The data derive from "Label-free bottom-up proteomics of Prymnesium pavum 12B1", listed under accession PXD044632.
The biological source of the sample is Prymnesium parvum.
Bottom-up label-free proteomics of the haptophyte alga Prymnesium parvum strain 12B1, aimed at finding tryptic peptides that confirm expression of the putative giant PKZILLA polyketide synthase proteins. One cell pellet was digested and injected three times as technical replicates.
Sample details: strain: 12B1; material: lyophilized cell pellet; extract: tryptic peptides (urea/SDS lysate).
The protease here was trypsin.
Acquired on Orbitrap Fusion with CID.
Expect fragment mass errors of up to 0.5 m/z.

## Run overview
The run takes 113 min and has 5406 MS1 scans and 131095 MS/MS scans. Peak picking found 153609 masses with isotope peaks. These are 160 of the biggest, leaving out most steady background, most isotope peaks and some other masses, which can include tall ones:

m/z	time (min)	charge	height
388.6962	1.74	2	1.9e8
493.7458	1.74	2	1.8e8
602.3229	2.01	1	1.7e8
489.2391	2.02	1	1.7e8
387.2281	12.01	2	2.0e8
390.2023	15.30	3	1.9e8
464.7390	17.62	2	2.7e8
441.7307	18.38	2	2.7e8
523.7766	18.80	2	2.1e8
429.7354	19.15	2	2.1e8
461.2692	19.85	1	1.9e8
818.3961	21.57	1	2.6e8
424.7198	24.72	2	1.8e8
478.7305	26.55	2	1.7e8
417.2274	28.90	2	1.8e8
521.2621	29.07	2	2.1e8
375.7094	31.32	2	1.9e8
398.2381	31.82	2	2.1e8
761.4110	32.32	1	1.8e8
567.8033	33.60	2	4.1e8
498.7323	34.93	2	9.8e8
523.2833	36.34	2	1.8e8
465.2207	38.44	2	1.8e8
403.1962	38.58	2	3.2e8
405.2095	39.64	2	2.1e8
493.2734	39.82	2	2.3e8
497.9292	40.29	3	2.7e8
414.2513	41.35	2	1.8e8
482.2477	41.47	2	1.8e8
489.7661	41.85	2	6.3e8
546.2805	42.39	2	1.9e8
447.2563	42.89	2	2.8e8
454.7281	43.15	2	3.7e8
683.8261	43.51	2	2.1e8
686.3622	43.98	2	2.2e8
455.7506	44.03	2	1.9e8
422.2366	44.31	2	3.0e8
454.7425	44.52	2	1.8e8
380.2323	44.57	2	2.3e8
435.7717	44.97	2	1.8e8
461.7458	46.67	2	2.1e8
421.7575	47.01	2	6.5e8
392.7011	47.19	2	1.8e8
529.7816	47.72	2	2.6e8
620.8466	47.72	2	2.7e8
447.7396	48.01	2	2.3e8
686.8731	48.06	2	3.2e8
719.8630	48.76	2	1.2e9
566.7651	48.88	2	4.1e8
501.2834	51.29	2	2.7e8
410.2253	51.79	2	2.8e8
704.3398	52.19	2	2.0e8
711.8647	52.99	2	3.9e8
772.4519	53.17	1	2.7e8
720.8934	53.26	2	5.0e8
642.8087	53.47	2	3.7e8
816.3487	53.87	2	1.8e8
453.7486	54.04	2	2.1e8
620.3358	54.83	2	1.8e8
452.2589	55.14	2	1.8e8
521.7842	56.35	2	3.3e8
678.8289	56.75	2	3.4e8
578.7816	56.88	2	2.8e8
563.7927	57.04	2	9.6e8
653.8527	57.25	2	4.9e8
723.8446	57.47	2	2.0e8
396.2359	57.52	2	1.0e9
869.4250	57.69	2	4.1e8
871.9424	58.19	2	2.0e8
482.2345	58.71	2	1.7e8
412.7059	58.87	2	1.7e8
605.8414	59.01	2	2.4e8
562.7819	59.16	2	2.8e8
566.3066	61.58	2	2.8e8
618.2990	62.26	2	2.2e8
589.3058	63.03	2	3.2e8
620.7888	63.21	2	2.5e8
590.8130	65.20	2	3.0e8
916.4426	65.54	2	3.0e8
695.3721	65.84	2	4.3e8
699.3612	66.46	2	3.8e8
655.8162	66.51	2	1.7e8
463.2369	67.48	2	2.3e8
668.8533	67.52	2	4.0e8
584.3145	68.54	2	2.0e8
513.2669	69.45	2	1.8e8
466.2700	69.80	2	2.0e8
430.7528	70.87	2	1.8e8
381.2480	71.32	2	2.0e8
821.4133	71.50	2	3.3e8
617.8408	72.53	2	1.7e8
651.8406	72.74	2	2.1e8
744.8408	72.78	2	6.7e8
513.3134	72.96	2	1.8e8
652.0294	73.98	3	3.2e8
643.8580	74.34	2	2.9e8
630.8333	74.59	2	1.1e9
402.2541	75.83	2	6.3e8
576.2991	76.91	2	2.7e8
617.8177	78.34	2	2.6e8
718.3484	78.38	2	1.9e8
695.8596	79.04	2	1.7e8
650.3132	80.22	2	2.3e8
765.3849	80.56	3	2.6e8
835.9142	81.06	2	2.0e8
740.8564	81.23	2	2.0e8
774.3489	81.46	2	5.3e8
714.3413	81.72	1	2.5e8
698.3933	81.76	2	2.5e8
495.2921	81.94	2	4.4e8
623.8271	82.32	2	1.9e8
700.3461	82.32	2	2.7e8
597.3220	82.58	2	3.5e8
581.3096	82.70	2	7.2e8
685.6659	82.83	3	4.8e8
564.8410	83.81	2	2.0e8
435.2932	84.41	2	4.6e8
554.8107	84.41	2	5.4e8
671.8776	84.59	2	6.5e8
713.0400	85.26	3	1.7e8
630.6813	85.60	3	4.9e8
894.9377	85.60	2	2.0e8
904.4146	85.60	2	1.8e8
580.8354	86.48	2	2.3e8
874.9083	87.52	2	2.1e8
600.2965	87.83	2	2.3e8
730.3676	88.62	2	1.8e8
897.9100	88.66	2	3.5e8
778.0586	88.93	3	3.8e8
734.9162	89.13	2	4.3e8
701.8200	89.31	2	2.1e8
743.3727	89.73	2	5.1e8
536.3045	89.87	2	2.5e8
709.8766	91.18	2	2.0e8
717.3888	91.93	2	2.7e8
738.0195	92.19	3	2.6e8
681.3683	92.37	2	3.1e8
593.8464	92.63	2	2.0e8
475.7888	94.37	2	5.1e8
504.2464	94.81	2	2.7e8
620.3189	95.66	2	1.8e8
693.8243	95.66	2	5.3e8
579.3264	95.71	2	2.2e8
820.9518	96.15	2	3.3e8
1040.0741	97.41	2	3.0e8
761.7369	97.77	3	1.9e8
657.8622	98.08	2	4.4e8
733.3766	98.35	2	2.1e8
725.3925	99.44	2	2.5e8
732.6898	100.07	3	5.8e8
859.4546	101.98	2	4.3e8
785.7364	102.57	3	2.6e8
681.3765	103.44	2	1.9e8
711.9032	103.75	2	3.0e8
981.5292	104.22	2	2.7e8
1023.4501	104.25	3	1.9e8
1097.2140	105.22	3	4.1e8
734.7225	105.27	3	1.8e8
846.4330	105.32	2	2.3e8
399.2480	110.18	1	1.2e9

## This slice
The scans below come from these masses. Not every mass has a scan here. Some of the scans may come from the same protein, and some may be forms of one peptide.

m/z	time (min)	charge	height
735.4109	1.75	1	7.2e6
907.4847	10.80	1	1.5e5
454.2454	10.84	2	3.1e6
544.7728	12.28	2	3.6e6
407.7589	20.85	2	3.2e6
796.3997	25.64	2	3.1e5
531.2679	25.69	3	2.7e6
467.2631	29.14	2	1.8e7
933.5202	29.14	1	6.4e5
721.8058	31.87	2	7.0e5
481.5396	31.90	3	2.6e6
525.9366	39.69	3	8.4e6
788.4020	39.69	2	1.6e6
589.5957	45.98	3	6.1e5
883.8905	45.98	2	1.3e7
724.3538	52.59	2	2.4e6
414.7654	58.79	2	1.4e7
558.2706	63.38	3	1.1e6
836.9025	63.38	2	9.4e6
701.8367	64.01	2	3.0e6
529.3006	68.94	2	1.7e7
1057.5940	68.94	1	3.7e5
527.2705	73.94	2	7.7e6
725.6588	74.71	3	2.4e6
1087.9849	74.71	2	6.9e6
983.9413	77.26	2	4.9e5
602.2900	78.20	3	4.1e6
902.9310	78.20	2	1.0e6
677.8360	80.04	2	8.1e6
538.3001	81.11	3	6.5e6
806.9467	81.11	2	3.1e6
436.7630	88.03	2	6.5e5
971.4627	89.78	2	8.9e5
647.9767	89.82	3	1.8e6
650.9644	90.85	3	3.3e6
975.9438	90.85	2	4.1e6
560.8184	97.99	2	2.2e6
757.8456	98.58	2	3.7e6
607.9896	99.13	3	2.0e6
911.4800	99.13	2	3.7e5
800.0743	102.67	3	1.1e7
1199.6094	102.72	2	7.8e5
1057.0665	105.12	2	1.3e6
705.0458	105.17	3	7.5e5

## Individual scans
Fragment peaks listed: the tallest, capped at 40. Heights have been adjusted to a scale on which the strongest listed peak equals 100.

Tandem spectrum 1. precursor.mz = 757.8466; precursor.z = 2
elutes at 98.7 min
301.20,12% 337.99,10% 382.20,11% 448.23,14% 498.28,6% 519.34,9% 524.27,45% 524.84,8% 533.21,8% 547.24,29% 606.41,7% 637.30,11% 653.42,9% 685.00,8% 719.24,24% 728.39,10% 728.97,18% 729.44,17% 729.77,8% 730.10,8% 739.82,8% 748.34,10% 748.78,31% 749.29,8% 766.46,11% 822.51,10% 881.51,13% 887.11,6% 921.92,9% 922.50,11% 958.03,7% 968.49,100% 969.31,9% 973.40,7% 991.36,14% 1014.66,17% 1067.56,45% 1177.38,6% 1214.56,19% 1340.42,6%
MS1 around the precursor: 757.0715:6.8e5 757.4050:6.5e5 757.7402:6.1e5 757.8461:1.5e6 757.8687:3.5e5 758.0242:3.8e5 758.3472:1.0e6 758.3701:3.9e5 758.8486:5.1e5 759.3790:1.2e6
Best candidate: GAGDFVSDEIWYR
Estimated probability: 99%
Fragment annotation: y3 (524.27) | y4 (637.30) | y5 (766.46) | y6 (881.51) | y7 (968.49) | y8 (1067.56) | y9 (1214.56) | y12^2 (729.44) | b4 (301.20) | b5 (448.23) | b6 (547.24) | b10 (991.36) | y11-18^2 (685.00) | b10-18 (973.40) | a7 (606.41) | prec-18^2 (748.78) | y7+i (969.31)

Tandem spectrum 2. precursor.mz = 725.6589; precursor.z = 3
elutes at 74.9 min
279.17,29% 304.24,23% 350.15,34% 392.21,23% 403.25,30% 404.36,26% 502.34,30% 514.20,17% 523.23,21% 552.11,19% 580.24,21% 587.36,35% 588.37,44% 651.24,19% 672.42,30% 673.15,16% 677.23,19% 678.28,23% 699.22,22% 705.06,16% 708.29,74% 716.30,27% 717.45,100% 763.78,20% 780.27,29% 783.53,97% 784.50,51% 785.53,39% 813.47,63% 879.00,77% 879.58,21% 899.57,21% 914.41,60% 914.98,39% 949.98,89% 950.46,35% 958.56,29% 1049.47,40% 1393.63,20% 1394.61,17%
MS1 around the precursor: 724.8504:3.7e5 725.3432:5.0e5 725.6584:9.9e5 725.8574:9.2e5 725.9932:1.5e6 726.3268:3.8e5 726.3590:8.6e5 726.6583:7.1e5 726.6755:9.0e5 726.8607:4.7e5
Best candidate: AAAGGDAAMDTDETDPVPEITK
Estimated probability: 60%
Could also be: none of these (confidence 40%)
Fragment annotation: y5 (587.36) | y7 (783.53) | y7^2 (392.21) | y12^2 (673.15) | b7 (514.20) | b9 (716.30) | y7+i (784.50)

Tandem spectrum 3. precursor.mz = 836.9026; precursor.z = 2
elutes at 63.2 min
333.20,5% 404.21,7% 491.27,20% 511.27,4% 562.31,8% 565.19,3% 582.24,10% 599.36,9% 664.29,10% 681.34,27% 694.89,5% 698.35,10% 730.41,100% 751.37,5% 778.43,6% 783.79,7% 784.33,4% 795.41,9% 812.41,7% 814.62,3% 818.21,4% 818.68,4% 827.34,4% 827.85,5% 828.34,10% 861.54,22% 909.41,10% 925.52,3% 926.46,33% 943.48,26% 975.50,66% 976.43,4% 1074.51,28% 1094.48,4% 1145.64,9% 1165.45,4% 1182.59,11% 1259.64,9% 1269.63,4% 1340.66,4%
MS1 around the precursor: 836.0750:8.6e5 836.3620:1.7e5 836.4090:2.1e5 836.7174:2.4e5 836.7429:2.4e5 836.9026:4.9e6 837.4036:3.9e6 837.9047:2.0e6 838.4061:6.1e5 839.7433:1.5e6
Best candidate: GNLENAVNMPAASAGTR
Estimated probability: 99%
Fragment annotation: y3 (333.20) | y4 (404.21) | y5 (491.27) | y6 (562.31) | y8 (730.41) | y9 (861.54) | y10 (975.50) | y11 (1074.51) | y12 (1145.64) | y13 (1259.64) | y14^2 (694.89) | y15^2 (751.37) | b6 (599.36) | b7 (698.35) | b8 (812.41) | b9 (943.48) | b12 (1182.59) | b13 (1269.63) | b14 (1340.66) | b5-17 (511.27) | b6-17 (582.24) | b7-17 (681.34) | b8-17 (795.41) | b9-18 (925.52) | b9-17 (926.46) | b11-17 (1094.48) | b12-17 (1165.45) | a8 (784.33) | prec-18^2 (827.85) | y10+i (976.43)

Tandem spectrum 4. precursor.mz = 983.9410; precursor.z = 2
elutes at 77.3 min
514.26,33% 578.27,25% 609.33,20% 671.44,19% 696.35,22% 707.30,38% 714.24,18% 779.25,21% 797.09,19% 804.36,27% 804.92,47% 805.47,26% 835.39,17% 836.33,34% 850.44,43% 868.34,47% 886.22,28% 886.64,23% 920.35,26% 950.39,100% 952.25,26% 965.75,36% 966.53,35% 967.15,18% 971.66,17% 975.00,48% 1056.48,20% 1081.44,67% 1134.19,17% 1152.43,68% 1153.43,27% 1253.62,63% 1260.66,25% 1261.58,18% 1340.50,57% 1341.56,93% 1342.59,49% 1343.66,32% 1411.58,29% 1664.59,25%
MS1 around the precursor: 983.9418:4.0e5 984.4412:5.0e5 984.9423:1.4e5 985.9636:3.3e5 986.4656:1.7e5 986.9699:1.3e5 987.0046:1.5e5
Best candidate: EILEAASTAMDQEM[+15.9949]QQR
Estimated probability: 99%
Fragment annotation: y4 (578.27) | y5 (707.30) | y6 (835.39) | y7 (950.39) | y8 (1081.44) | y9 (1152.43) | y10 (1253.62) | y11 (1340.50) | y12 (1411.58) | b7 (714.24) | b12 (1260.66) | b15 (1664.59) | b6-18 (609.33) | b7-18 (696.35) | b9-18 (868.34) | prec-18^2 (975.00) | y9+i (1153.43) | b12+i (1261.58)

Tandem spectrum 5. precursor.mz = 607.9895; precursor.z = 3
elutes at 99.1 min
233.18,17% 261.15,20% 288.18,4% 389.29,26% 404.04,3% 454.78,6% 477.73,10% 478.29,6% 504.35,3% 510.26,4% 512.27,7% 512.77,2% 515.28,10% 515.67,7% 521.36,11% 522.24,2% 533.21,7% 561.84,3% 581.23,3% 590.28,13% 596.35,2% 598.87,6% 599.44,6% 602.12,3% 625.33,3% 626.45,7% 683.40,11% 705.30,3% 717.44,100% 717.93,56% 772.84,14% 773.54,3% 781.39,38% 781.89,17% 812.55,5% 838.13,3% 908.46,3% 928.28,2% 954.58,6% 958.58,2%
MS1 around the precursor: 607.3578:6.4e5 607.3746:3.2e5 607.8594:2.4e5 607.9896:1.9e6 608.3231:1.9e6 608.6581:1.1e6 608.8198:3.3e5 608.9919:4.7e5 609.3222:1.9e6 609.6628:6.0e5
Best candidate: FLQPLTVDGPEFFRR
Estimated probability: 99%
Fragment annotation: y3 (478.29) | y4 (625.33) | y7 (908.46) | y7^2 (454.78) | y8^2 (512.27) | y9^2 (561.84) | y12^2 (717.44) | y13^2 (781.39) | y13^3 (521.36) | y14^2 (838.13) | b2 (261.15) | b3 (389.29) | b6-17 (683.40) | b11-18^2 (590.28) | a2 (233.18) | b9-18^2 or b9-17^2 (477.73) | y13-18^2 or y13-17^2 (772.84) | prec-18^3 (602.12)

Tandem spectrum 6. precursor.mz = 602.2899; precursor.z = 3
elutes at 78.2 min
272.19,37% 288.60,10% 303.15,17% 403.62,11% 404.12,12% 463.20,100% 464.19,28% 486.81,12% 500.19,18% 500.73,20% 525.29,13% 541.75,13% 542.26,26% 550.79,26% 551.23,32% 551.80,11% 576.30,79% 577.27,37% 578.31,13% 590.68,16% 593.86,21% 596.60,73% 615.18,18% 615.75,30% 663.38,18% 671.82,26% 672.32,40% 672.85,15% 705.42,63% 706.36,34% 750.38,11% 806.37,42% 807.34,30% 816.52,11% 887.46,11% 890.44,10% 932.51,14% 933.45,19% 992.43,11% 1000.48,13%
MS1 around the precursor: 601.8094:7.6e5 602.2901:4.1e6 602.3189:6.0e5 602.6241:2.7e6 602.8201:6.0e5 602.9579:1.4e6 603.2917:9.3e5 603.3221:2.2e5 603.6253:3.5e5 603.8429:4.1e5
Best candidate: TLHGFSGADLTEIC[+57.0215]QR
Estimated probability: 90%
Fragment annotation: y2 (303.15) | y3 (463.20) | y4 (576.30) | y4^2 (288.60) | y5 (705.42) | y6 (806.37) | b10^2 (500.73) | b11^2 (551.23) | b12^2 (615.75) | b13^2 (672.32) | b11-18^2 (541.75) | prec-18^3 (596.60) | y3+i (464.19) | y4+i (577.27) | y5+i (706.36)

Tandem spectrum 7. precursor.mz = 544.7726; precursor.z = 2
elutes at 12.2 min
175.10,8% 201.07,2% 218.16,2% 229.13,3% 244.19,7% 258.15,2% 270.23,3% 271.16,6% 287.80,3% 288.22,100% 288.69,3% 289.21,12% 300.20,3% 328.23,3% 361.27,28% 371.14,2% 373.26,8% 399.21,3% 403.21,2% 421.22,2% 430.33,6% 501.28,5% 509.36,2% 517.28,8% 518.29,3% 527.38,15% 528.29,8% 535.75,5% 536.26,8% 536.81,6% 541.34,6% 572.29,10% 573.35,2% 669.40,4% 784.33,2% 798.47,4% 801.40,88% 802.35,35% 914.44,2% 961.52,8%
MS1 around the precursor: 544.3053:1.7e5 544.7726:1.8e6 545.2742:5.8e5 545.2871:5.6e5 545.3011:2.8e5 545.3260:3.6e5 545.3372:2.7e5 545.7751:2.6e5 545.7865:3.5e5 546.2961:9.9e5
Best candidate: RSVNDNDIR
Estimated probability: 99%
Fragment annotation: y1 (175.10) | y2 (288.22) | y3 (403.21) | y4 (517.28) | b2 (244.19) | b5 (572.29) | b7 (801.40) | y2-18 (270.23) | y2-17 (271.16) | b6-17 (669.40) | b7-17 (784.33) | prec-18^2 (535.75) | y4+i (518.29) | b5+i (573.35) | b7+i (802.35)

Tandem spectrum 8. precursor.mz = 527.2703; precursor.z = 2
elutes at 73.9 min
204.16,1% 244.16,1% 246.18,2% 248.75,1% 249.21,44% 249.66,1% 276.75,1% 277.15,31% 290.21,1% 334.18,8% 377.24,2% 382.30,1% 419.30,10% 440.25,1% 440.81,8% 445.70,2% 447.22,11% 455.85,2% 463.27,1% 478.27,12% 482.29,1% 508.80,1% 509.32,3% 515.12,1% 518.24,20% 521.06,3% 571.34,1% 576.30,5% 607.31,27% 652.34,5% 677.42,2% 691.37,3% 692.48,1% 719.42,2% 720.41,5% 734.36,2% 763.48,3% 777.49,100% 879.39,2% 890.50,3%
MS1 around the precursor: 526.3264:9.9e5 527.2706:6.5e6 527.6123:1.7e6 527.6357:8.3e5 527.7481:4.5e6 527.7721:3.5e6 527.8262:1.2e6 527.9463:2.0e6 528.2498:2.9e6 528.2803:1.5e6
Best candidate: YLGLETMAR
Estimated probability: 99%
Fragment annotation: y2 (246.18) | y3 (377.24) | y4 (478.27) | y5 (607.31) | y6 (720.41) | y7 (777.49) | y8 (890.50) | b2 (277.15) | b3 (334.18) | b4 (447.22) | b5 (576.30) | b6 (677.42) | a2 (249.21) | a4 (419.30) | prec-18^2 (518.24)

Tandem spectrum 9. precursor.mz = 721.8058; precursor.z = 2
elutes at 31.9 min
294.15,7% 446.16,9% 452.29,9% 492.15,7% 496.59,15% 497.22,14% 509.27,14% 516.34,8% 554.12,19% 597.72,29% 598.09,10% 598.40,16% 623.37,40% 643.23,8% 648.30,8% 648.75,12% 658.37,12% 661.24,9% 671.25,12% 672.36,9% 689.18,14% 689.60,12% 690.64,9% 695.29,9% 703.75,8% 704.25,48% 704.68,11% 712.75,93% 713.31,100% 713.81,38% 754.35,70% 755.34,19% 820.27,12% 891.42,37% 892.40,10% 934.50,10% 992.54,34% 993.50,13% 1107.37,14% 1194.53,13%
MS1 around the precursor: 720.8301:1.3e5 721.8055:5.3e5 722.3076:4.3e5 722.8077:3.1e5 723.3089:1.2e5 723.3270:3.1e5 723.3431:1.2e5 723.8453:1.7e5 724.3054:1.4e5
Best candidate: FTSDTHMNGYNR
Estimated probability: 99%
Fragment annotation: y3 (452.29) | y4 (509.27) | y5 (623.37) | y6 (754.35) | y7 (891.42) | y7^2 (446.16) | y8 (992.54) | y9 (1107.37) | y9^2 (554.12) | y10 (1194.53) | y10^2 (597.72) | y11^2 (648.30) | b6 (689.18) | b7 (820.27) | b8 (934.50) | y4-17 (492.15) | b6-18 (671.25) | prec-18^2 (712.75) | y6+i (755.34) | y7+i (892.40) | y8+i (993.50)

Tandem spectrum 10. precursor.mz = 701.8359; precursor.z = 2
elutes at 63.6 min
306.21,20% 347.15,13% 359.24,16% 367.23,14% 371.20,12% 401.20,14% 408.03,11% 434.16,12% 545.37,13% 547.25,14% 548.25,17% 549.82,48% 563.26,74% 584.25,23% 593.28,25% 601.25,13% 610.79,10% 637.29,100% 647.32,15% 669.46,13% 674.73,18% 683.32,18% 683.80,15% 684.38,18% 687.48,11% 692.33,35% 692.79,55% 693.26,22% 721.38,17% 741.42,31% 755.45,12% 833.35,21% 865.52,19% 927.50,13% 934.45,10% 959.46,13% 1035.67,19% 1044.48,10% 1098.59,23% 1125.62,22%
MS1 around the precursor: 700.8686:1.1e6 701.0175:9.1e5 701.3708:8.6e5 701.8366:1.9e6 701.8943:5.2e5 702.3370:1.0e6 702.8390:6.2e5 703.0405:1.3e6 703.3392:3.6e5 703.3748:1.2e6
Best candidate: GC[+57.0215]SPQADAASVLAR
Estimated probability: 90%
Fragment annotation: y3 (359.24) | y5 (545.37) | y7 (687.48) | y11 (1098.59) | y11^2 (549.82) | y12^2 (593.28) | b6 (601.25) | b11 (1044.48) | y7-18 (669.46) | b6-17 (584.25) | b10-18 (927.50) | prec-18^2 (692.79)

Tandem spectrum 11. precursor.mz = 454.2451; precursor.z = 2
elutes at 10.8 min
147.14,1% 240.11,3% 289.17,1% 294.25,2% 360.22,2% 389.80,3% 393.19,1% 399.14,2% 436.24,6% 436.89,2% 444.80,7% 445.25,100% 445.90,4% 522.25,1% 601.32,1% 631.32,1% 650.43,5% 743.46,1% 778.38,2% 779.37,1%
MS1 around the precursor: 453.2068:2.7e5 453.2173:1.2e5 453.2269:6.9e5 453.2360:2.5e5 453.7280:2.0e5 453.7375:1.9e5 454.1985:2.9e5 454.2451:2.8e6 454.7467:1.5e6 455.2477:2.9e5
Best candidate: EKQEVFK
Estimated probability: 99%
Fragment annotation: y1 (147.14) | y5 (650.43) | y6^2 (389.80) | b2-18 (240.11) | prec-18^2 (445.25)

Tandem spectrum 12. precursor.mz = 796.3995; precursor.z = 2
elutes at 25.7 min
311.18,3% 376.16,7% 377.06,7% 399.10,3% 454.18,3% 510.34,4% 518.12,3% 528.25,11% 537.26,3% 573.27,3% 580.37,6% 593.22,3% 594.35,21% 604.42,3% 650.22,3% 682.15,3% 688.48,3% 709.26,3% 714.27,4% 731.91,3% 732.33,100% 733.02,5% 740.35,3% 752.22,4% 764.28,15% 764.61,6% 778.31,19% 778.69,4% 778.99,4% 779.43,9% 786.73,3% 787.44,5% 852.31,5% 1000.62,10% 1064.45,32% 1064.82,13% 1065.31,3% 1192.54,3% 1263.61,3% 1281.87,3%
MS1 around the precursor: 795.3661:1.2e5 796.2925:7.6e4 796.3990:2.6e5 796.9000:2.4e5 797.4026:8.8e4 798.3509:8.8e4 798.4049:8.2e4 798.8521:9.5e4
Best candidate: LSQAQPDTM[+15.9949]ESLKK
Estimated probability: 90%
Fragment annotation: y5 (604.42) | y7 (852.31) | y9 (1064.45) | y10 (1192.54) | y11 (1263.61) | b5 (528.25) | b7 (740.35) | b3-18 (311.18) | b5-18 (510.34) | prec-18^2 (787.44)

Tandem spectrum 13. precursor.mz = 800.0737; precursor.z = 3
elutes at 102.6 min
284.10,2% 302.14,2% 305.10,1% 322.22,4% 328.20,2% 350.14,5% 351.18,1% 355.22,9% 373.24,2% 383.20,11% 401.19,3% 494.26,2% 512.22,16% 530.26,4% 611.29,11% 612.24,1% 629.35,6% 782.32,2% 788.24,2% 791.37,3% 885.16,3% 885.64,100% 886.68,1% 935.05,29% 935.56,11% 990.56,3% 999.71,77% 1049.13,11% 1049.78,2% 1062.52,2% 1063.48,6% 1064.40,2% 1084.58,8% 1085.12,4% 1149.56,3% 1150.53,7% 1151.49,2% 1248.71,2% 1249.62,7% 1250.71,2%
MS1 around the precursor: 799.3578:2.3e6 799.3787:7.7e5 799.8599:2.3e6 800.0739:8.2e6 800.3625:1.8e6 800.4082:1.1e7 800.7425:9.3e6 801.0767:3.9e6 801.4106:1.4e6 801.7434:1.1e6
Best candidate: ETAVEVPNVTWEDIGGLEGVKR
Estimated probability: 90%
Fragment annotation: y16^2 (885.64) | y17^2 (935.05) | y18^2 (999.71) | y19^2 (1049.13) | y20^2 (1084.58) | b3 (302.14) | b4 (401.19) | b5 (530.26) | b6 (629.35) | b4-18 (383.20) | b5-18 (512.22) | b6-18 (611.29) | b6-18+i (612.24)

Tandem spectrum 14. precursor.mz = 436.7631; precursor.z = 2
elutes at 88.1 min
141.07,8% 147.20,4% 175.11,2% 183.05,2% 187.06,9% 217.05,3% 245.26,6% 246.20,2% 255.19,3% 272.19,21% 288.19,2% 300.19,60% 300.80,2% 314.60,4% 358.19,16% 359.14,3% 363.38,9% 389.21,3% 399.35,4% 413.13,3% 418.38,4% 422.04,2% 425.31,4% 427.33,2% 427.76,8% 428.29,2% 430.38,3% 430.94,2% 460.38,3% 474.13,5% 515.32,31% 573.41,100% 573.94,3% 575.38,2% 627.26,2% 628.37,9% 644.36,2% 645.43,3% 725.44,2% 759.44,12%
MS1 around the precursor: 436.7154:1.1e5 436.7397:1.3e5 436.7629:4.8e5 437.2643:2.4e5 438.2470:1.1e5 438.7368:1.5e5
Best candidate: LWVDLVK
Estimated probability: 99%
Fragment annotation: y1 (147.20) | y5 (573.41) | y6 (759.44) | b2 (300.19) | b3 (399.35) | a2 (272.19) | prec-18^2 (427.76)

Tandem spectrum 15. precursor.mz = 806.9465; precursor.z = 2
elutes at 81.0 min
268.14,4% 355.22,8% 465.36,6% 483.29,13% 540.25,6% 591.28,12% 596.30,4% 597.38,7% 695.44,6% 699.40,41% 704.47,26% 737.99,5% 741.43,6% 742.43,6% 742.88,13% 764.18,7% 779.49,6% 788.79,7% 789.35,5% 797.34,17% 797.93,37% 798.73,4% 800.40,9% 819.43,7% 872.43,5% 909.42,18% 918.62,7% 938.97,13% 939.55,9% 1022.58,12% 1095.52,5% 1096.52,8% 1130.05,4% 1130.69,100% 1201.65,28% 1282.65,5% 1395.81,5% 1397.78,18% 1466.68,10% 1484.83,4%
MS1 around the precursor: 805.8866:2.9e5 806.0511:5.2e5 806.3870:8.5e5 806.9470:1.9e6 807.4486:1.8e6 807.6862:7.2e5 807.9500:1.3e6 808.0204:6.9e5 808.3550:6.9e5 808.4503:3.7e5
Best candidate: KSPVAPDVDLPYLAK
Estimated probability: 99%
Fragment annotation: y5 (591.28) | y6 (704.47) | y7 (819.43) | y8 (918.62) | y10 (1130.69) | y11 (1201.65) | y13 (1397.78) | y13^2 (699.40) | y14 (1484.83) | y14^2 (742.88) | b5 (483.29) | b7 (695.44) | b9 (909.42) | b10 (1022.58) | b12 (1282.65) | b13 (1395.81) | b14 (1466.68) | b5-18 (465.36) | prec-18^2 (797.93)

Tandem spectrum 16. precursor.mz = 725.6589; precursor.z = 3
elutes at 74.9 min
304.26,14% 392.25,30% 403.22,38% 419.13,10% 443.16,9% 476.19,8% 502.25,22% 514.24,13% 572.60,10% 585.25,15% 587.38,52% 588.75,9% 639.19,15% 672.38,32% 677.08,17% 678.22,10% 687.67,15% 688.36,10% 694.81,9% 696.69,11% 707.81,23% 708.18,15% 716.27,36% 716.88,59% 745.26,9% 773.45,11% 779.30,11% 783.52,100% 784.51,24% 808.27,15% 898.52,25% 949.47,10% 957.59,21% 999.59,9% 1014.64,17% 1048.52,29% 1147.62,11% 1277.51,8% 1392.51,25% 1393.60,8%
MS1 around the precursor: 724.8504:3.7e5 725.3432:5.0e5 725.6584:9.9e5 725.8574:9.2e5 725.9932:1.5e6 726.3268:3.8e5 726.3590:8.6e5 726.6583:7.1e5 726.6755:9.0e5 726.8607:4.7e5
Best candidate: AAAGGDAAMDTDETDPVPEITK
Estimated probability: 90%
Fragment annotation: y5 (587.38) | y7 (783.52) | y7^2 (392.25) | y8 (898.52) | y9 (999.59) | y12^2 (672.38) | b6 (443.16) | b7 (514.24) | b8 (585.25) | b9 (716.27) | b13^2 (588.75) | b14 (1277.51) | b14^2 (639.19) | b15 (1392.51) | b15^2 (696.69) | b16^2 (745.26) | y7+i (784.51) | b15+i (1393.60)

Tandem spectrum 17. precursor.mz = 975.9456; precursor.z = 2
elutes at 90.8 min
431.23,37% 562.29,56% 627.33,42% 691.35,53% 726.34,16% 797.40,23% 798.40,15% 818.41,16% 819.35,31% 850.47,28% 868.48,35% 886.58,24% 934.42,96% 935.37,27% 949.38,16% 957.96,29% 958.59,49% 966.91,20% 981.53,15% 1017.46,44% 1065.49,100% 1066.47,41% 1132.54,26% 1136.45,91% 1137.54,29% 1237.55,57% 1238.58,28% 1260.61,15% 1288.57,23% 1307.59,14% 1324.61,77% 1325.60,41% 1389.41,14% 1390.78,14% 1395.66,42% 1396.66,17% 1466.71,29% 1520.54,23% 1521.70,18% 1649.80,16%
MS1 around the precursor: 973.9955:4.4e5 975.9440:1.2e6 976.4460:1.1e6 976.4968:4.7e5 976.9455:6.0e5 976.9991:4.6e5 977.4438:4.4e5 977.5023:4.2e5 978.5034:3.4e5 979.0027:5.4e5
Against scan 4, the neutral mass is about 15.99 Da lighter. Recurring here: scan 4's b12. Moved by the same mass: that scan's y4 to 562.29, y5 to 691.35, y6 to 819.35, y7 to 934.42, y8 to 1065.49.
Best candidate: EILEAASTAMDQEMQQR
Estimated probability: 99%
Fragment annotation: y3 (431.23) | y4 (562.29) | y5 (691.35) | y6 (819.35) | y7 (934.42) | y8 (1065.49) | y9 (1136.45) | y10 (1237.55) | y11 (1324.61) | y12 (1395.66) | y13 (1466.71) | b6 (627.33) | b9 (886.58) | b10 (1017.46) | b11 (1132.54) | b12 (1260.61) | b14 (1520.54) | y11-17 (1307.59) | b8-18 (797.40) | b9-18 (868.48) | prec-18^2 (966.91) | b8-18+i (798.40) | y7+i (935.37) | y8+i (1066.47) | y9+i (1137.54) | y10+i (1238.58) | y11+i (1325.60) | y12+i (1396.66) | b14+i (1521.70)

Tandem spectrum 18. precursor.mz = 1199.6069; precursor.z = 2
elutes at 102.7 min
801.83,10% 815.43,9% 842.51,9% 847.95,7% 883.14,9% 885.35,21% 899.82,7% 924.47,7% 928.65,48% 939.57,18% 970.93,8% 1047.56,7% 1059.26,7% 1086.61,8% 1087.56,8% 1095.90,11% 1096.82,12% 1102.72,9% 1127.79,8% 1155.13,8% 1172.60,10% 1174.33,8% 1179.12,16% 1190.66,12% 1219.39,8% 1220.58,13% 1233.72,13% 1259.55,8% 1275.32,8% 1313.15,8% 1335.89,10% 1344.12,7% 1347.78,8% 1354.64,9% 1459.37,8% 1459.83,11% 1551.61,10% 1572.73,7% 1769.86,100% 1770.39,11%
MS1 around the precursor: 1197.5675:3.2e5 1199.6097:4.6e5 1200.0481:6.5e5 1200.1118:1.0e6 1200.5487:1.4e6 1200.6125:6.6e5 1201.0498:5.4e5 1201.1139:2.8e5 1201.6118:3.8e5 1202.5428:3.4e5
Best candidate: ETAVEVPNVTWEDIGGLEGVKR
Estimated probability: 60%
Could also be: none of these (confidence 40%)
Fragment annotation: y8 (815.43) | y9 (928.65) | y11 (1172.60) | y13 (1459.83) | y16 (1769.86) | b9 (939.57) | prec-18^2 (1190.66)

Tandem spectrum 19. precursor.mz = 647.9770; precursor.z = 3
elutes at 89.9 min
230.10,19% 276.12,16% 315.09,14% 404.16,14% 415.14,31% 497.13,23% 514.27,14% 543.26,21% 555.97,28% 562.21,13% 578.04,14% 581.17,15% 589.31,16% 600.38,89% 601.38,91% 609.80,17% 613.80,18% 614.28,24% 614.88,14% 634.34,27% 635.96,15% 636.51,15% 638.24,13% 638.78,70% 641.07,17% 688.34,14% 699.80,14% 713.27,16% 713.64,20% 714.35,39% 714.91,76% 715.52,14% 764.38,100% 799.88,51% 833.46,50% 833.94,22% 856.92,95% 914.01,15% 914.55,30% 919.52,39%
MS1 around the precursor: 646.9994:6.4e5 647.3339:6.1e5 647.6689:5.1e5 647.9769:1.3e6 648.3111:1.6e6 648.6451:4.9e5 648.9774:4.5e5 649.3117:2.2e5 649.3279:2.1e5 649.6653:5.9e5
Best candidate: NDNAVC[+57.0215]LALHSIC[+57.0215]NVGGK
Estimated probability: 99%
Fragment annotation: y6 (634.34) | y10^2 (543.26) | y13^2 (714.91) | y14^2 (764.38) | y15^2 (799.88) | y16^2 (856.92) | y17^2 (914.55) | b2 (230.10) | b4 (415.14) | b5 (514.27) | b5-17 (497.13) | b11-18^2 (589.31)

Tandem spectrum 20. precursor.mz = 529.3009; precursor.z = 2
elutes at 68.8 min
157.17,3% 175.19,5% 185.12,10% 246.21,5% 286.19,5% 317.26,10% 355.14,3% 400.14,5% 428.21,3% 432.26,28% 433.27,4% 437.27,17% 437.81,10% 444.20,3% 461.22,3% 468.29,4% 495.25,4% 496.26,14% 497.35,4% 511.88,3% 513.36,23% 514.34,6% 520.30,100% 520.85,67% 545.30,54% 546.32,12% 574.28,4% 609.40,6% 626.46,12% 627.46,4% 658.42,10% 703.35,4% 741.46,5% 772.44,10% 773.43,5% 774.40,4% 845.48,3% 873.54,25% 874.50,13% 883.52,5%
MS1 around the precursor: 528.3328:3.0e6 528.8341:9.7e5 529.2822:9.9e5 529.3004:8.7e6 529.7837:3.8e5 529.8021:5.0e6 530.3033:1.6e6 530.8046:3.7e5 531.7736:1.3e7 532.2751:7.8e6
Best candidate: LATNLLDAAR
Estimated probability: 99%
Fragment annotation: y1 (175.19) | y2 (246.21) | y3 (317.26) | y4 (432.26) | y5 (545.30) | y6 (658.42) | y7 (772.44) | y8 (873.54) | y8^2 (437.27) | b2 (185.12) | b3 (286.19) | b4 (400.14) | b5 (513.36) | b6 (626.46) | b7 (741.46) | b9 (883.52) | b5-18 (495.25) | b5-17 (496.26) | b6-17 (609.40) | prec-18^2 (520.30) | y4+i (433.27) | b5-17+i (497.35) | b5+i (514.34) | y5+i (546.32) | b6+i (627.46) | y7+i (773.43) | y8+i (874.50)

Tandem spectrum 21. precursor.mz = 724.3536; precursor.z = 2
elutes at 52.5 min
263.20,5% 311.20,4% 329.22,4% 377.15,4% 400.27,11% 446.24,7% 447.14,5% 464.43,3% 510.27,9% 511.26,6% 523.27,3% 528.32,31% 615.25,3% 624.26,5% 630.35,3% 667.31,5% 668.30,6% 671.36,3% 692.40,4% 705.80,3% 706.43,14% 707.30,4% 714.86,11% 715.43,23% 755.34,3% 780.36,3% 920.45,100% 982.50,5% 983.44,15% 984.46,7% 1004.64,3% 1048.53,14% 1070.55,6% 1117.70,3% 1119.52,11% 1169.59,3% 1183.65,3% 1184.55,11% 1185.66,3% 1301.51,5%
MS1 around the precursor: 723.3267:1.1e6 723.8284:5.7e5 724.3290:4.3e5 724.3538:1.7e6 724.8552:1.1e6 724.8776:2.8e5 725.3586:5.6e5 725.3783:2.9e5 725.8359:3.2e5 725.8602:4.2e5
Relative to scan 12, this peptide measures about 144.09 Da lighter. Shared peaks include scan 12's b5. Moved by the same mass: scan 12's y9 to 920.45 (y8 here), y10 to 1048.53 (y9 here), y11 to 1119.52 (y10 here).
Best candidate: LSQAQPDTMESLK
Estimated probability: 99%
Fragment annotation: y8 (920.45) | y9 (1048.53) | y10 (1119.52) | y11^2 (624.26) | b4 (400.27) | b5 (528.32) | b12 (1301.51) | b3-18 (311.20) | b5-18 (510.27) | prec-18^2 (715.43)

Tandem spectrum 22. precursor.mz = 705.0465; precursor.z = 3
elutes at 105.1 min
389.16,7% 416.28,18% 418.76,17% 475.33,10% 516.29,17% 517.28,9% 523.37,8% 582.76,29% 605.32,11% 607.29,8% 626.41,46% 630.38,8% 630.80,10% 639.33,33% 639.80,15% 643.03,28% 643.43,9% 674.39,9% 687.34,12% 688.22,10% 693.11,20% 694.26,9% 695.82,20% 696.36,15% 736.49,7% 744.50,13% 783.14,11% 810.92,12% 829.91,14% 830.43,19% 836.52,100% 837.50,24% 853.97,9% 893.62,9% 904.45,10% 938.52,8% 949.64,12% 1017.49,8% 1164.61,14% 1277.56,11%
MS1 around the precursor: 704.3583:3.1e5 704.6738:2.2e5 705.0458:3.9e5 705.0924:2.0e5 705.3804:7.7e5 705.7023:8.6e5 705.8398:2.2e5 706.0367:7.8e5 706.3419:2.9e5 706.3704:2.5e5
Best candidate: FSTASGPQQLM[+15.9949]LPLPLPATK
Estimated probability: 90%
Fragment annotation: y4 (416.28) | y6 (626.41) | y8 (836.52) | y8^2 (418.76) | y9 (949.64) | y9^2 (475.33) | y11^2 (605.32) | y15^2 (810.92) | y16^2 (853.97) | b9 (904.45) | b10 (1017.49) | b11 (1164.61) | b11^2 (582.76) | b12 (1277.56) | b12^2 (639.33) | b14^2 (744.50) | b4-18 (389.16) | a6 (523.37) | b12-18^2 or b7-18 (630.38) | y8+i (837.50)

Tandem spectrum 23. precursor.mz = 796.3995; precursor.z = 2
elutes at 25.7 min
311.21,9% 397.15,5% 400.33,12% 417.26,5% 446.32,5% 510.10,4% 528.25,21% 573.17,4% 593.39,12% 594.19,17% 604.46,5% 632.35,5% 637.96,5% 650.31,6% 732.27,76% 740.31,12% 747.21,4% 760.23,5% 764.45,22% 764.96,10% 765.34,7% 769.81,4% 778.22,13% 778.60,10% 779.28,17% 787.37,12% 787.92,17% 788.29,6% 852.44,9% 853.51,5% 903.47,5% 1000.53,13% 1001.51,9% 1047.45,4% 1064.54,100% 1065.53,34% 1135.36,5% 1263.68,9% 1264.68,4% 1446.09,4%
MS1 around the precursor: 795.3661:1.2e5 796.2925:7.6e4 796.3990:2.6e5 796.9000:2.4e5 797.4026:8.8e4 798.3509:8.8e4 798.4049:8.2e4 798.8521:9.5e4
The same precursor as scan 12 and at about the same time. The peaks in common include scan 12's b5, b7, y5, y7, y9 and y11.
Best candidate: LSQAQPDTM[+15.9949]ESLKK
Estimated probability: 90%
Fragment annotation: y5 (604.46) | y7 (852.44) | y9 (1064.54) | y11 (1263.68) | y11^2 (632.35) | b4 (400.33) | b5 (528.25) | b7 (740.31) | y9-17 (1047.45) | b3-18 (311.21) | prec-18^2 (787.37) | y7+i (853.51) | y9+i (1065.53) | y11+i (1264.68)

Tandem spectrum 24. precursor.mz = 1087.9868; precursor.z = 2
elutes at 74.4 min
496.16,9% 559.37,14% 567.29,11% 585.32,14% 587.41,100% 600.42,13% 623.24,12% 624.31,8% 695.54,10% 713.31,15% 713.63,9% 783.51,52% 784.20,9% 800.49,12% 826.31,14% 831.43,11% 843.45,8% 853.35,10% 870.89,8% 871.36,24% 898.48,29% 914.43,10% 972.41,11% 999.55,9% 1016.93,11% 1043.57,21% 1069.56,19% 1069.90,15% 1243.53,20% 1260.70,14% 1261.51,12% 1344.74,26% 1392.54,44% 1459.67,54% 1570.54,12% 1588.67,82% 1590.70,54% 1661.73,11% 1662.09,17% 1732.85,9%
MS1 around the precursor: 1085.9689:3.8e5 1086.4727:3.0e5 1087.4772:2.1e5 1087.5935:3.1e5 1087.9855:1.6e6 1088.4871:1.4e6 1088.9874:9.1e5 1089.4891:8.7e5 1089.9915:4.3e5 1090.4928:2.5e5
Same neutral mass as scan 16, at another charge and at about the same time. The peaks in common include that scan's b8, b15, y5, y7, y8 and y9.
Best candidate: AAAGGDAAMDTDETDPVPEITK
Estimated probability: 99%
Fragment annotation: y5 (587.41) | y7 (783.51) | y8 (898.48) | y9 (999.55) | y11 (1243.53) | y12 (1344.74) | y13 (1459.67) | y14 (1590.70) | y15 (1661.73) | y16 (1732.85) | y20^2 (1016.93) | b8 (585.32) | b15 (1392.54) | b17 (1588.67) | y21-18^2 (1043.57) | b7-18 (496.16) | b8-18 (567.29) | b11-18 (914.43) | b10 or y15^2 (831.43)

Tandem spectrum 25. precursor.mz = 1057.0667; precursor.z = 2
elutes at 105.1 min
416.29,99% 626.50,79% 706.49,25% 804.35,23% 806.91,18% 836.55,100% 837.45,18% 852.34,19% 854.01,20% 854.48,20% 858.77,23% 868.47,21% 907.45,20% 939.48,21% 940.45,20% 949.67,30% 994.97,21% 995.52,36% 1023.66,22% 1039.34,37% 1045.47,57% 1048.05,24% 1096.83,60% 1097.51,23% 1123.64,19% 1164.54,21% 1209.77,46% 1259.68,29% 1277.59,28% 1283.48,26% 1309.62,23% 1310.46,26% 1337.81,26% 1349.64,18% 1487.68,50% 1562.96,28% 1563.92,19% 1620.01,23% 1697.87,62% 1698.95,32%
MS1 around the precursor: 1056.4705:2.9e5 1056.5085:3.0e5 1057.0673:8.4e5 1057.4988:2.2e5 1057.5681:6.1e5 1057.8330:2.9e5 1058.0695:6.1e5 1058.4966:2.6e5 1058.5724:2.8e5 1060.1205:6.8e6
The same neutral mass as scan 22, in a different charge state and at about the same time. Shared peaks include that scan's b11, b12, y4, y6, y8 and y9.
Best candidate: FSTASGPQQLM[+15.9949]LPLPLPATK
Estimated probability: 99%
Fragment annotation: y4 (416.29) | y6 (626.50) | y8 (836.55) | y9 (949.67) | y10 (1096.83) | y11 (1209.77) | y12 (1337.81) | y14 (1562.96) | y15 (1620.01) | y16^2 (854.48) | b11 (1164.54) | b12 (1277.59) | b14 (1487.68) | b16 (1697.87) | b12-18 (1259.68) | prec-18^2 (1048.05) | y8+i (837.45) | y14+i (1563.92) | b16+i (1698.95)

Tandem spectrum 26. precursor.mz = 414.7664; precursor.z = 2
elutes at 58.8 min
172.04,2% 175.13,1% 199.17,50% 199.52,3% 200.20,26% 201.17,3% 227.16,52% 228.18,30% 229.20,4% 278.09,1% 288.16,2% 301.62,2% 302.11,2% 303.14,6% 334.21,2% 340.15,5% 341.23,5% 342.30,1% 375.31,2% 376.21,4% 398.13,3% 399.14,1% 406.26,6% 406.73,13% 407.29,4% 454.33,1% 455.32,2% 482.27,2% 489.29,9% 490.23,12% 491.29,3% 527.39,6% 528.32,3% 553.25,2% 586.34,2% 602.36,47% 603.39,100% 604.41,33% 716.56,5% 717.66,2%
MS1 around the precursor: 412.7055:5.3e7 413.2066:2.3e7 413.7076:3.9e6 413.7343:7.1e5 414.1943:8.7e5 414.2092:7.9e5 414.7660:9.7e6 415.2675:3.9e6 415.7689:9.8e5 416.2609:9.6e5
Best candidate: LIINSIR
Estimated probability: 50%
Could also be: LLLNSLR (confidence 50%)
Fragment annotation, assuming the first: y1 (175.13) | y2 (288.16) | y3 (375.31) | y4 (489.29) | y5 (602.36) | b2 (227.16) | b3 (340.15) | b4 (454.33) | a2 (199.17) | prec-17^2 (406.73)

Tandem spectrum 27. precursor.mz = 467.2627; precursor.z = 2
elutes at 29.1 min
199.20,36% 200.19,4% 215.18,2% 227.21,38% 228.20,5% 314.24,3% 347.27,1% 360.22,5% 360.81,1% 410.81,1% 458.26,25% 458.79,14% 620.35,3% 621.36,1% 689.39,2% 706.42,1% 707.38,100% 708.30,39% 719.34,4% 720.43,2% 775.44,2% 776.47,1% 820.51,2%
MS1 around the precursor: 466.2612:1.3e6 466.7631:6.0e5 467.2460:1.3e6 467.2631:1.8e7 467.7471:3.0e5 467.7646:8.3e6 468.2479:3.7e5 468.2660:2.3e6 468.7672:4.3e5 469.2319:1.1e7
Best candidate: IISGTDVTK
Estimated probability: 99%
Fragment annotation: y3 (347.27) | y6 (620.35) | y7 (707.38) | b2 (227.21) | b3 (314.24) | y7-18 (689.39) | a2 (199.20) | prec-18^2 (458.26) | y6+i (621.36) | y7+i (708.30)

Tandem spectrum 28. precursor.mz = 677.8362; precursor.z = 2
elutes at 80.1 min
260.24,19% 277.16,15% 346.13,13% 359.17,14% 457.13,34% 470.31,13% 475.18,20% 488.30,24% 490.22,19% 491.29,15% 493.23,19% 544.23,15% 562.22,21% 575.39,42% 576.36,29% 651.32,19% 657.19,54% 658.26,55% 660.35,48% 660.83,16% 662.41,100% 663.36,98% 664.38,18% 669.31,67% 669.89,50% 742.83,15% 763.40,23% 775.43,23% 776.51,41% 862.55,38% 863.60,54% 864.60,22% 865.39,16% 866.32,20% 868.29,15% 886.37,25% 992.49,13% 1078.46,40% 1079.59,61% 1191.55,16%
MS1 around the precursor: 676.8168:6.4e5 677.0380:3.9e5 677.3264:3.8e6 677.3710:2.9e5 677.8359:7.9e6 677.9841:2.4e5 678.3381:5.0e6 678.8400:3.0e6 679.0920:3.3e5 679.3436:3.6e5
Best candidate: EFSESLSSEVLK
Estimated probability: 99%
Fragment annotation: y2 (260.24) | y3 (359.17) | y4 (488.30) | y5 (575.39) | y6 (662.41) | y7 (775.43) | y8 (862.55) | y10 (1078.46) | b2 (277.16) | b4 (493.23) | y4-18 (470.31) | b3-18 (346.13) | b4-18 (475.18) | b5-18 (562.22) | prec-18^2 (669.31)

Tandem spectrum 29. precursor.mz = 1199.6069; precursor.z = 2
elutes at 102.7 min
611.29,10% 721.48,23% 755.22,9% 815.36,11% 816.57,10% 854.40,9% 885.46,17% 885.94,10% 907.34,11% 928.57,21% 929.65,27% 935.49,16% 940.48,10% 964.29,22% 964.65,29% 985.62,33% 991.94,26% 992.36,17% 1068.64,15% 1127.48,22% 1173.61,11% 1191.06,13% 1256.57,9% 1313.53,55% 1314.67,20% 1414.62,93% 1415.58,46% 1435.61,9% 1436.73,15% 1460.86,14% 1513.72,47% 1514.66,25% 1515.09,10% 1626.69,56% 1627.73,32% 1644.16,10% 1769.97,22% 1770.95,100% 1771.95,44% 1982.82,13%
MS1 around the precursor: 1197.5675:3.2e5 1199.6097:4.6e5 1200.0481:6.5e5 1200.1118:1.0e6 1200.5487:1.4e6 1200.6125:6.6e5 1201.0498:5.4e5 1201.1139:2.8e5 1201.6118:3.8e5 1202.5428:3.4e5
Best candidate: ETAVEVPNVTWEDIGGLEGVKR
Estimated probability: 60%
Could also be: none of these (confidence 40%)
Fragment annotation: y8 (815.36) | y9 (928.57) | y16 (1769.97) | y16^2 (885.46) | y17^2 (935.49) | y13-18^2 (721.48) | b6-18 (611.29)

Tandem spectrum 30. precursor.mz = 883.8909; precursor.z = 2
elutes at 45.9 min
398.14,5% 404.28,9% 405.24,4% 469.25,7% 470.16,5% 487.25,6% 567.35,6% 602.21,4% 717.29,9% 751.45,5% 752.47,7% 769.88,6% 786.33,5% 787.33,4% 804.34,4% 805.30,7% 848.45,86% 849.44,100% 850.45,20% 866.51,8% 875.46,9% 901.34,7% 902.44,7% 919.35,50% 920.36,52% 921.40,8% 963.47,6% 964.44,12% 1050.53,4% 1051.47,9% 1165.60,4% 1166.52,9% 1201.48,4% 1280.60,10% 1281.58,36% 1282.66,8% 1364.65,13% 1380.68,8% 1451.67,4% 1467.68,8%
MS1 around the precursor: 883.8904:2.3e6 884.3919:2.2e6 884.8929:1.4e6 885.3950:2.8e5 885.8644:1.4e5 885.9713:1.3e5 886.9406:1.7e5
Best candidate: SAAASVDDSDPPSYSAAR
Estimated probability: 99%
Fragment annotation: y4 (404.28) | y5 (567.35) | y7 (751.45) | y8 (848.45) | y9 (963.47) | y10 (1050.53) | y11 (1165.60) | y12 (1280.60) | b6 (487.25) | b7 (602.21) | b8 (717.29) | b9 (804.34) | b10 (919.35) | b6-18 (469.25) | b9-18 (786.33) | b10-18 (901.34)

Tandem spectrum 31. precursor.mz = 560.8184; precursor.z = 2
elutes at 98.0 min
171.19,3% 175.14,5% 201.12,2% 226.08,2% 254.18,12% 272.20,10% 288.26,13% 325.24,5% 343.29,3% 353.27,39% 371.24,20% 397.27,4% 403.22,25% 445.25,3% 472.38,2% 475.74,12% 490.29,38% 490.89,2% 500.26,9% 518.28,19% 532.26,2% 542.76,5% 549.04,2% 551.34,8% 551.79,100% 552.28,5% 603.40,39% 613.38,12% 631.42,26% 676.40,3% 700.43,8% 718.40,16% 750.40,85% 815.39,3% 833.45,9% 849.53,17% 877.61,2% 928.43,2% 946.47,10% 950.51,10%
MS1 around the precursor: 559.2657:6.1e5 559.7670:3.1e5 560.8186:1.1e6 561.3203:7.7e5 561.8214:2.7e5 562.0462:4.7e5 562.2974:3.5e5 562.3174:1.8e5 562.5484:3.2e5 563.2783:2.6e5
Best candidate: GLTVFISDLR
Estimated probability: 99%
Fragment annotation: y1 (175.14) | y2 (288.26) | y3 (403.22) | y4 (490.29) | y5 (603.40) | y6 (750.40) | y7 (849.53) | y8 (950.51) | y8^2 (475.74) | b2 (171.19) | b3 (272.20) | b4 (371.24) | b5 (518.28) | b6 (631.42) | b7 (718.40) | b8 (833.45) | b9 (946.47) | y4-18 (472.38) | b3-18 (254.18) | b4-18 (353.27) | b5-18 (500.26) | b6-18 (613.38) | b7-18 (700.43) | b8-18 (815.39) | b9-18 (928.43) | a4 (343.29) | prec-18^2 (551.79)

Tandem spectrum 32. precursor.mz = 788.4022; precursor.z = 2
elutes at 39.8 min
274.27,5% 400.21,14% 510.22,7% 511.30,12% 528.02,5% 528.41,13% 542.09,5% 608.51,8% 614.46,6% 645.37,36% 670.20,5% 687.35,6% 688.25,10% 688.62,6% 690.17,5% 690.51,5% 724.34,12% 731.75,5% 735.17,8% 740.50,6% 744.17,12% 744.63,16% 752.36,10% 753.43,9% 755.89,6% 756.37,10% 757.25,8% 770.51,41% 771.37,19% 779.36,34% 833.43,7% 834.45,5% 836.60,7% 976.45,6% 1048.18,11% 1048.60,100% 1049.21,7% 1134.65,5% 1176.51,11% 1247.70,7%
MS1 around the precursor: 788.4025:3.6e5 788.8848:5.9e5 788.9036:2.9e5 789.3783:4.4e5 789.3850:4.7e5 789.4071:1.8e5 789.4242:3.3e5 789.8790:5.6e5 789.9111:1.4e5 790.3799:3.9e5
Against scan 12, the neutral mass is about 15.99 Da lighter. Recurring here: scan 12's b5 and b7. Moved by the same mass: that scan's y7 to 836.60, y9 to 1048.60, y10 to 1176.51, y11 to 1247.70.
Best candidate: LSQAQPDTMESLKK
Estimated probability: 99%
Fragment annotation: y6 (735.17) | y7 (836.60) | y9 (1048.60) | y10 (1176.51) | y11 (1247.70) | y12^2 (688.25) | b4 (400.21) | b5 (528.41) | b7 (740.50) | b5-18 (510.22) | b5-17 (511.30) | b6-17 (608.51) | prec-18^2 (779.36)

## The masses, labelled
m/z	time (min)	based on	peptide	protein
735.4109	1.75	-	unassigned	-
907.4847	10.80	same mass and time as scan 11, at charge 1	EKQEVFK	AP-2 complex subunit alpha (A0AB34JRK4)
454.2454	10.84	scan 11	EKQEVFK	AP-2 complex subunit alpha (A0AB34JRK4)
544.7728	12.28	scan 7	RSVNDNDIR	Cell division cycle protein 48 (A0AB34ICJ4)
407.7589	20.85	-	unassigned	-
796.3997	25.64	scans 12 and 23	LSQAQPDTM[+15.9949]ESLKK	AP-2 complex subunit alpha (A0AB34JRK4)
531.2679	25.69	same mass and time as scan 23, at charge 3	LSQAQPDTM[+15.9949]ESLKK	AP-2 complex subunit alpha (A0AB34JRK4)
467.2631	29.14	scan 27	IISGTDVTK	AP-2 complex subunit alpha (A0AB34JRK4)
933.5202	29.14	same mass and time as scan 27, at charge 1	IISGTDVTK	AP-2 complex subunit alpha (A0AB34JRK4)
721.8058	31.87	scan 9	FTSDTHMNGYNR	AP-2 complex subunit alpha (A0AB34JRK4)
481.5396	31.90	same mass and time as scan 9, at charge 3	FTSDTHMNGYNR	AP-2 complex subunit alpha (A0AB34JRK4)
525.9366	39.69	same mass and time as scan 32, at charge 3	LSQAQPDTMESLKK	AP-2 complex subunit alpha (A0AB34JRK4)
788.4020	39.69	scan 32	LSQAQPDTMESLKK	AP-2 complex subunit alpha (A0AB34JRK4)
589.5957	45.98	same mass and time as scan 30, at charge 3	SAAASVDDSDPPSYSAAR	AP-2 complex subunit alpha (A0AB34JRK4)
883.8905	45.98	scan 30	SAAASVDDSDPPSYSAAR	AP-2 complex subunit alpha (A0AB34JRK4)
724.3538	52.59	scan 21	LSQAQPDTMESLK	AP-2 complex subunit alpha (A0AB34JRK4)
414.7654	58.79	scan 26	LIINSIR (I or L uncertain)	AP-2 complex subunit alpha (A0AB34JRK4)
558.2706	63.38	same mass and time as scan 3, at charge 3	GNLENAVNMPAASAGTR	AP-2 complex subunit alpha (A0AB34JRK4)
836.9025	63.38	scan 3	GNLENAVNMPAASAGTR	AP-2 complex subunit alpha (A0AB34JRK4)
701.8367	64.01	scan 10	GC[+57.0215]SPQADAASVLAR	AP-2 complex subunit alpha (A0AB34JRK4)
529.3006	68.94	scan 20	LATNLLDAAR	AP-2 complex subunit alpha (A0AB34JRK4)
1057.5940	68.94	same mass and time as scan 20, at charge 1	LATNLLDAAR	AP-2 complex subunit alpha (A0AB34JRK4)
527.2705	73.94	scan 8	YLGLETMAR	AP-2 complex subunit alpha (A0AB34JRK4)
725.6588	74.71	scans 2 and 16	AAAGGDAAMDTDETDPVPEITK	Cell division cycle protein 48 (A0AB34ICJ4)
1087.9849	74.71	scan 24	AAAGGDAAMDTDETDPVPEITK	Cell division cycle protein 48 (A0AB34ICJ4)
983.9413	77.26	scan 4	EILEAASTAMDQEM[+15.9949]QQR	AP-2 complex subunit alpha (A0AB34JRK4)
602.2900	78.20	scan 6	TLHGFSGADLTEIC[+57.0215]QR	Cell division cycle protein 48 (A0AB34ICJ4)
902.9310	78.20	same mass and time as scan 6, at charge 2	TLHGFSGADLTEIC[+57.0215]QR	Cell division cycle protein 48 (A0AB34ICJ4)
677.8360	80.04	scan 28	EFSESLSSEVLK	AP-2 complex subunit alpha (A0AB34JRK4)
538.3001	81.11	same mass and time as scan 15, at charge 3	KSPVAPDVDLPYLAK	Cell division cycle protein 48 (A0AB34ICJ4)
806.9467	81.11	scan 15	KSPVAPDVDLPYLAK	Cell division cycle protein 48 (A0AB34ICJ4)
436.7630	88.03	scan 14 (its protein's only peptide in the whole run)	LWVDLVK	Transmembrane protein (A0AB34J845) (rests on one peptide)
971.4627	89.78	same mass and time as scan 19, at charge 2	NDNAVC[+57.0215]LALHSIC[+57.0215]NVGGK	AP-2 complex subunit alpha (A0AB34JRK4)
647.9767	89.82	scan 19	NDNAVC[+57.0215]LALHSIC[+57.0215]NVGGK	AP-2 complex subunit alpha (A0AB34JRK4)
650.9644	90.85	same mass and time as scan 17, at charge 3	EILEAASTAMDQEMQQR	AP-2 complex subunit alpha (A0AB34JRK4)
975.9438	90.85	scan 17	EILEAASTAMDQEMQQR	AP-2 complex subunit alpha (A0AB34JRK4)
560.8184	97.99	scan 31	GLTVFISDLR	AP-2 complex subunit alpha (A0AB34JRK4)
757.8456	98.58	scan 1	GAGDFVSDEIWYR	AP-2 complex subunit alpha (A0AB34JRK4)
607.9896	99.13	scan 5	FLQPLTVDGPEFFRR	AP-2 complex subunit alpha (A0AB34JRK4)
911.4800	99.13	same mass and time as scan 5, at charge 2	FLQPLTVDGPEFFRR	AP-2 complex subunit alpha (A0AB34JRK4)
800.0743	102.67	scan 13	ETAVEVPNVTWEDIGGLEGVKR	Cell division cycle protein 48 (A0AB34ICJ4)
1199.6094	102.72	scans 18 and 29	ETAVEVPNVTWEDIGGLEGVKR (uncertain)	Cell division cycle protein 48 (A0AB34ICJ4), if the peptide is right
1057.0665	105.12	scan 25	FSTASGPQQLM[+15.9949]LPLPLPATK	AP-2 complex subunit alpha (A0AB34JRK4)
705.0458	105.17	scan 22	FSTASGPQQLM[+15.9949]LPLPLPATK	AP-2 complex subunit alpha (A0AB34JRK4)

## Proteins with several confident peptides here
- Scans 1, 3, 4, 5, 8, 9, 10, 11, 12, 17, 19, 20, 21, 22, 23, 25, 26, 27, 28, 30, 31 and 32: 18 peptides of AP-2 complex subunit alpha (AB1Y20_018415, A0AB34JRK4). These scans cover residues 5-14, 37-48, 104-110, 117-146, 280-288, 337-359, 442-454, 553-569, 607-641, 846-880, 888-904 and 938-951 of its 987 residues.
- Scans 6, 7, 13, 15, 16 and 24: 5 peptides of Cell division cycle protein 48 (AB1Y20_016926, A0AB34ICJ4). These scans cover residues 439-460, 636-666, 687-708 and 720-728 of its 781 residues. Scans 2, 18 and 29 may belong here too.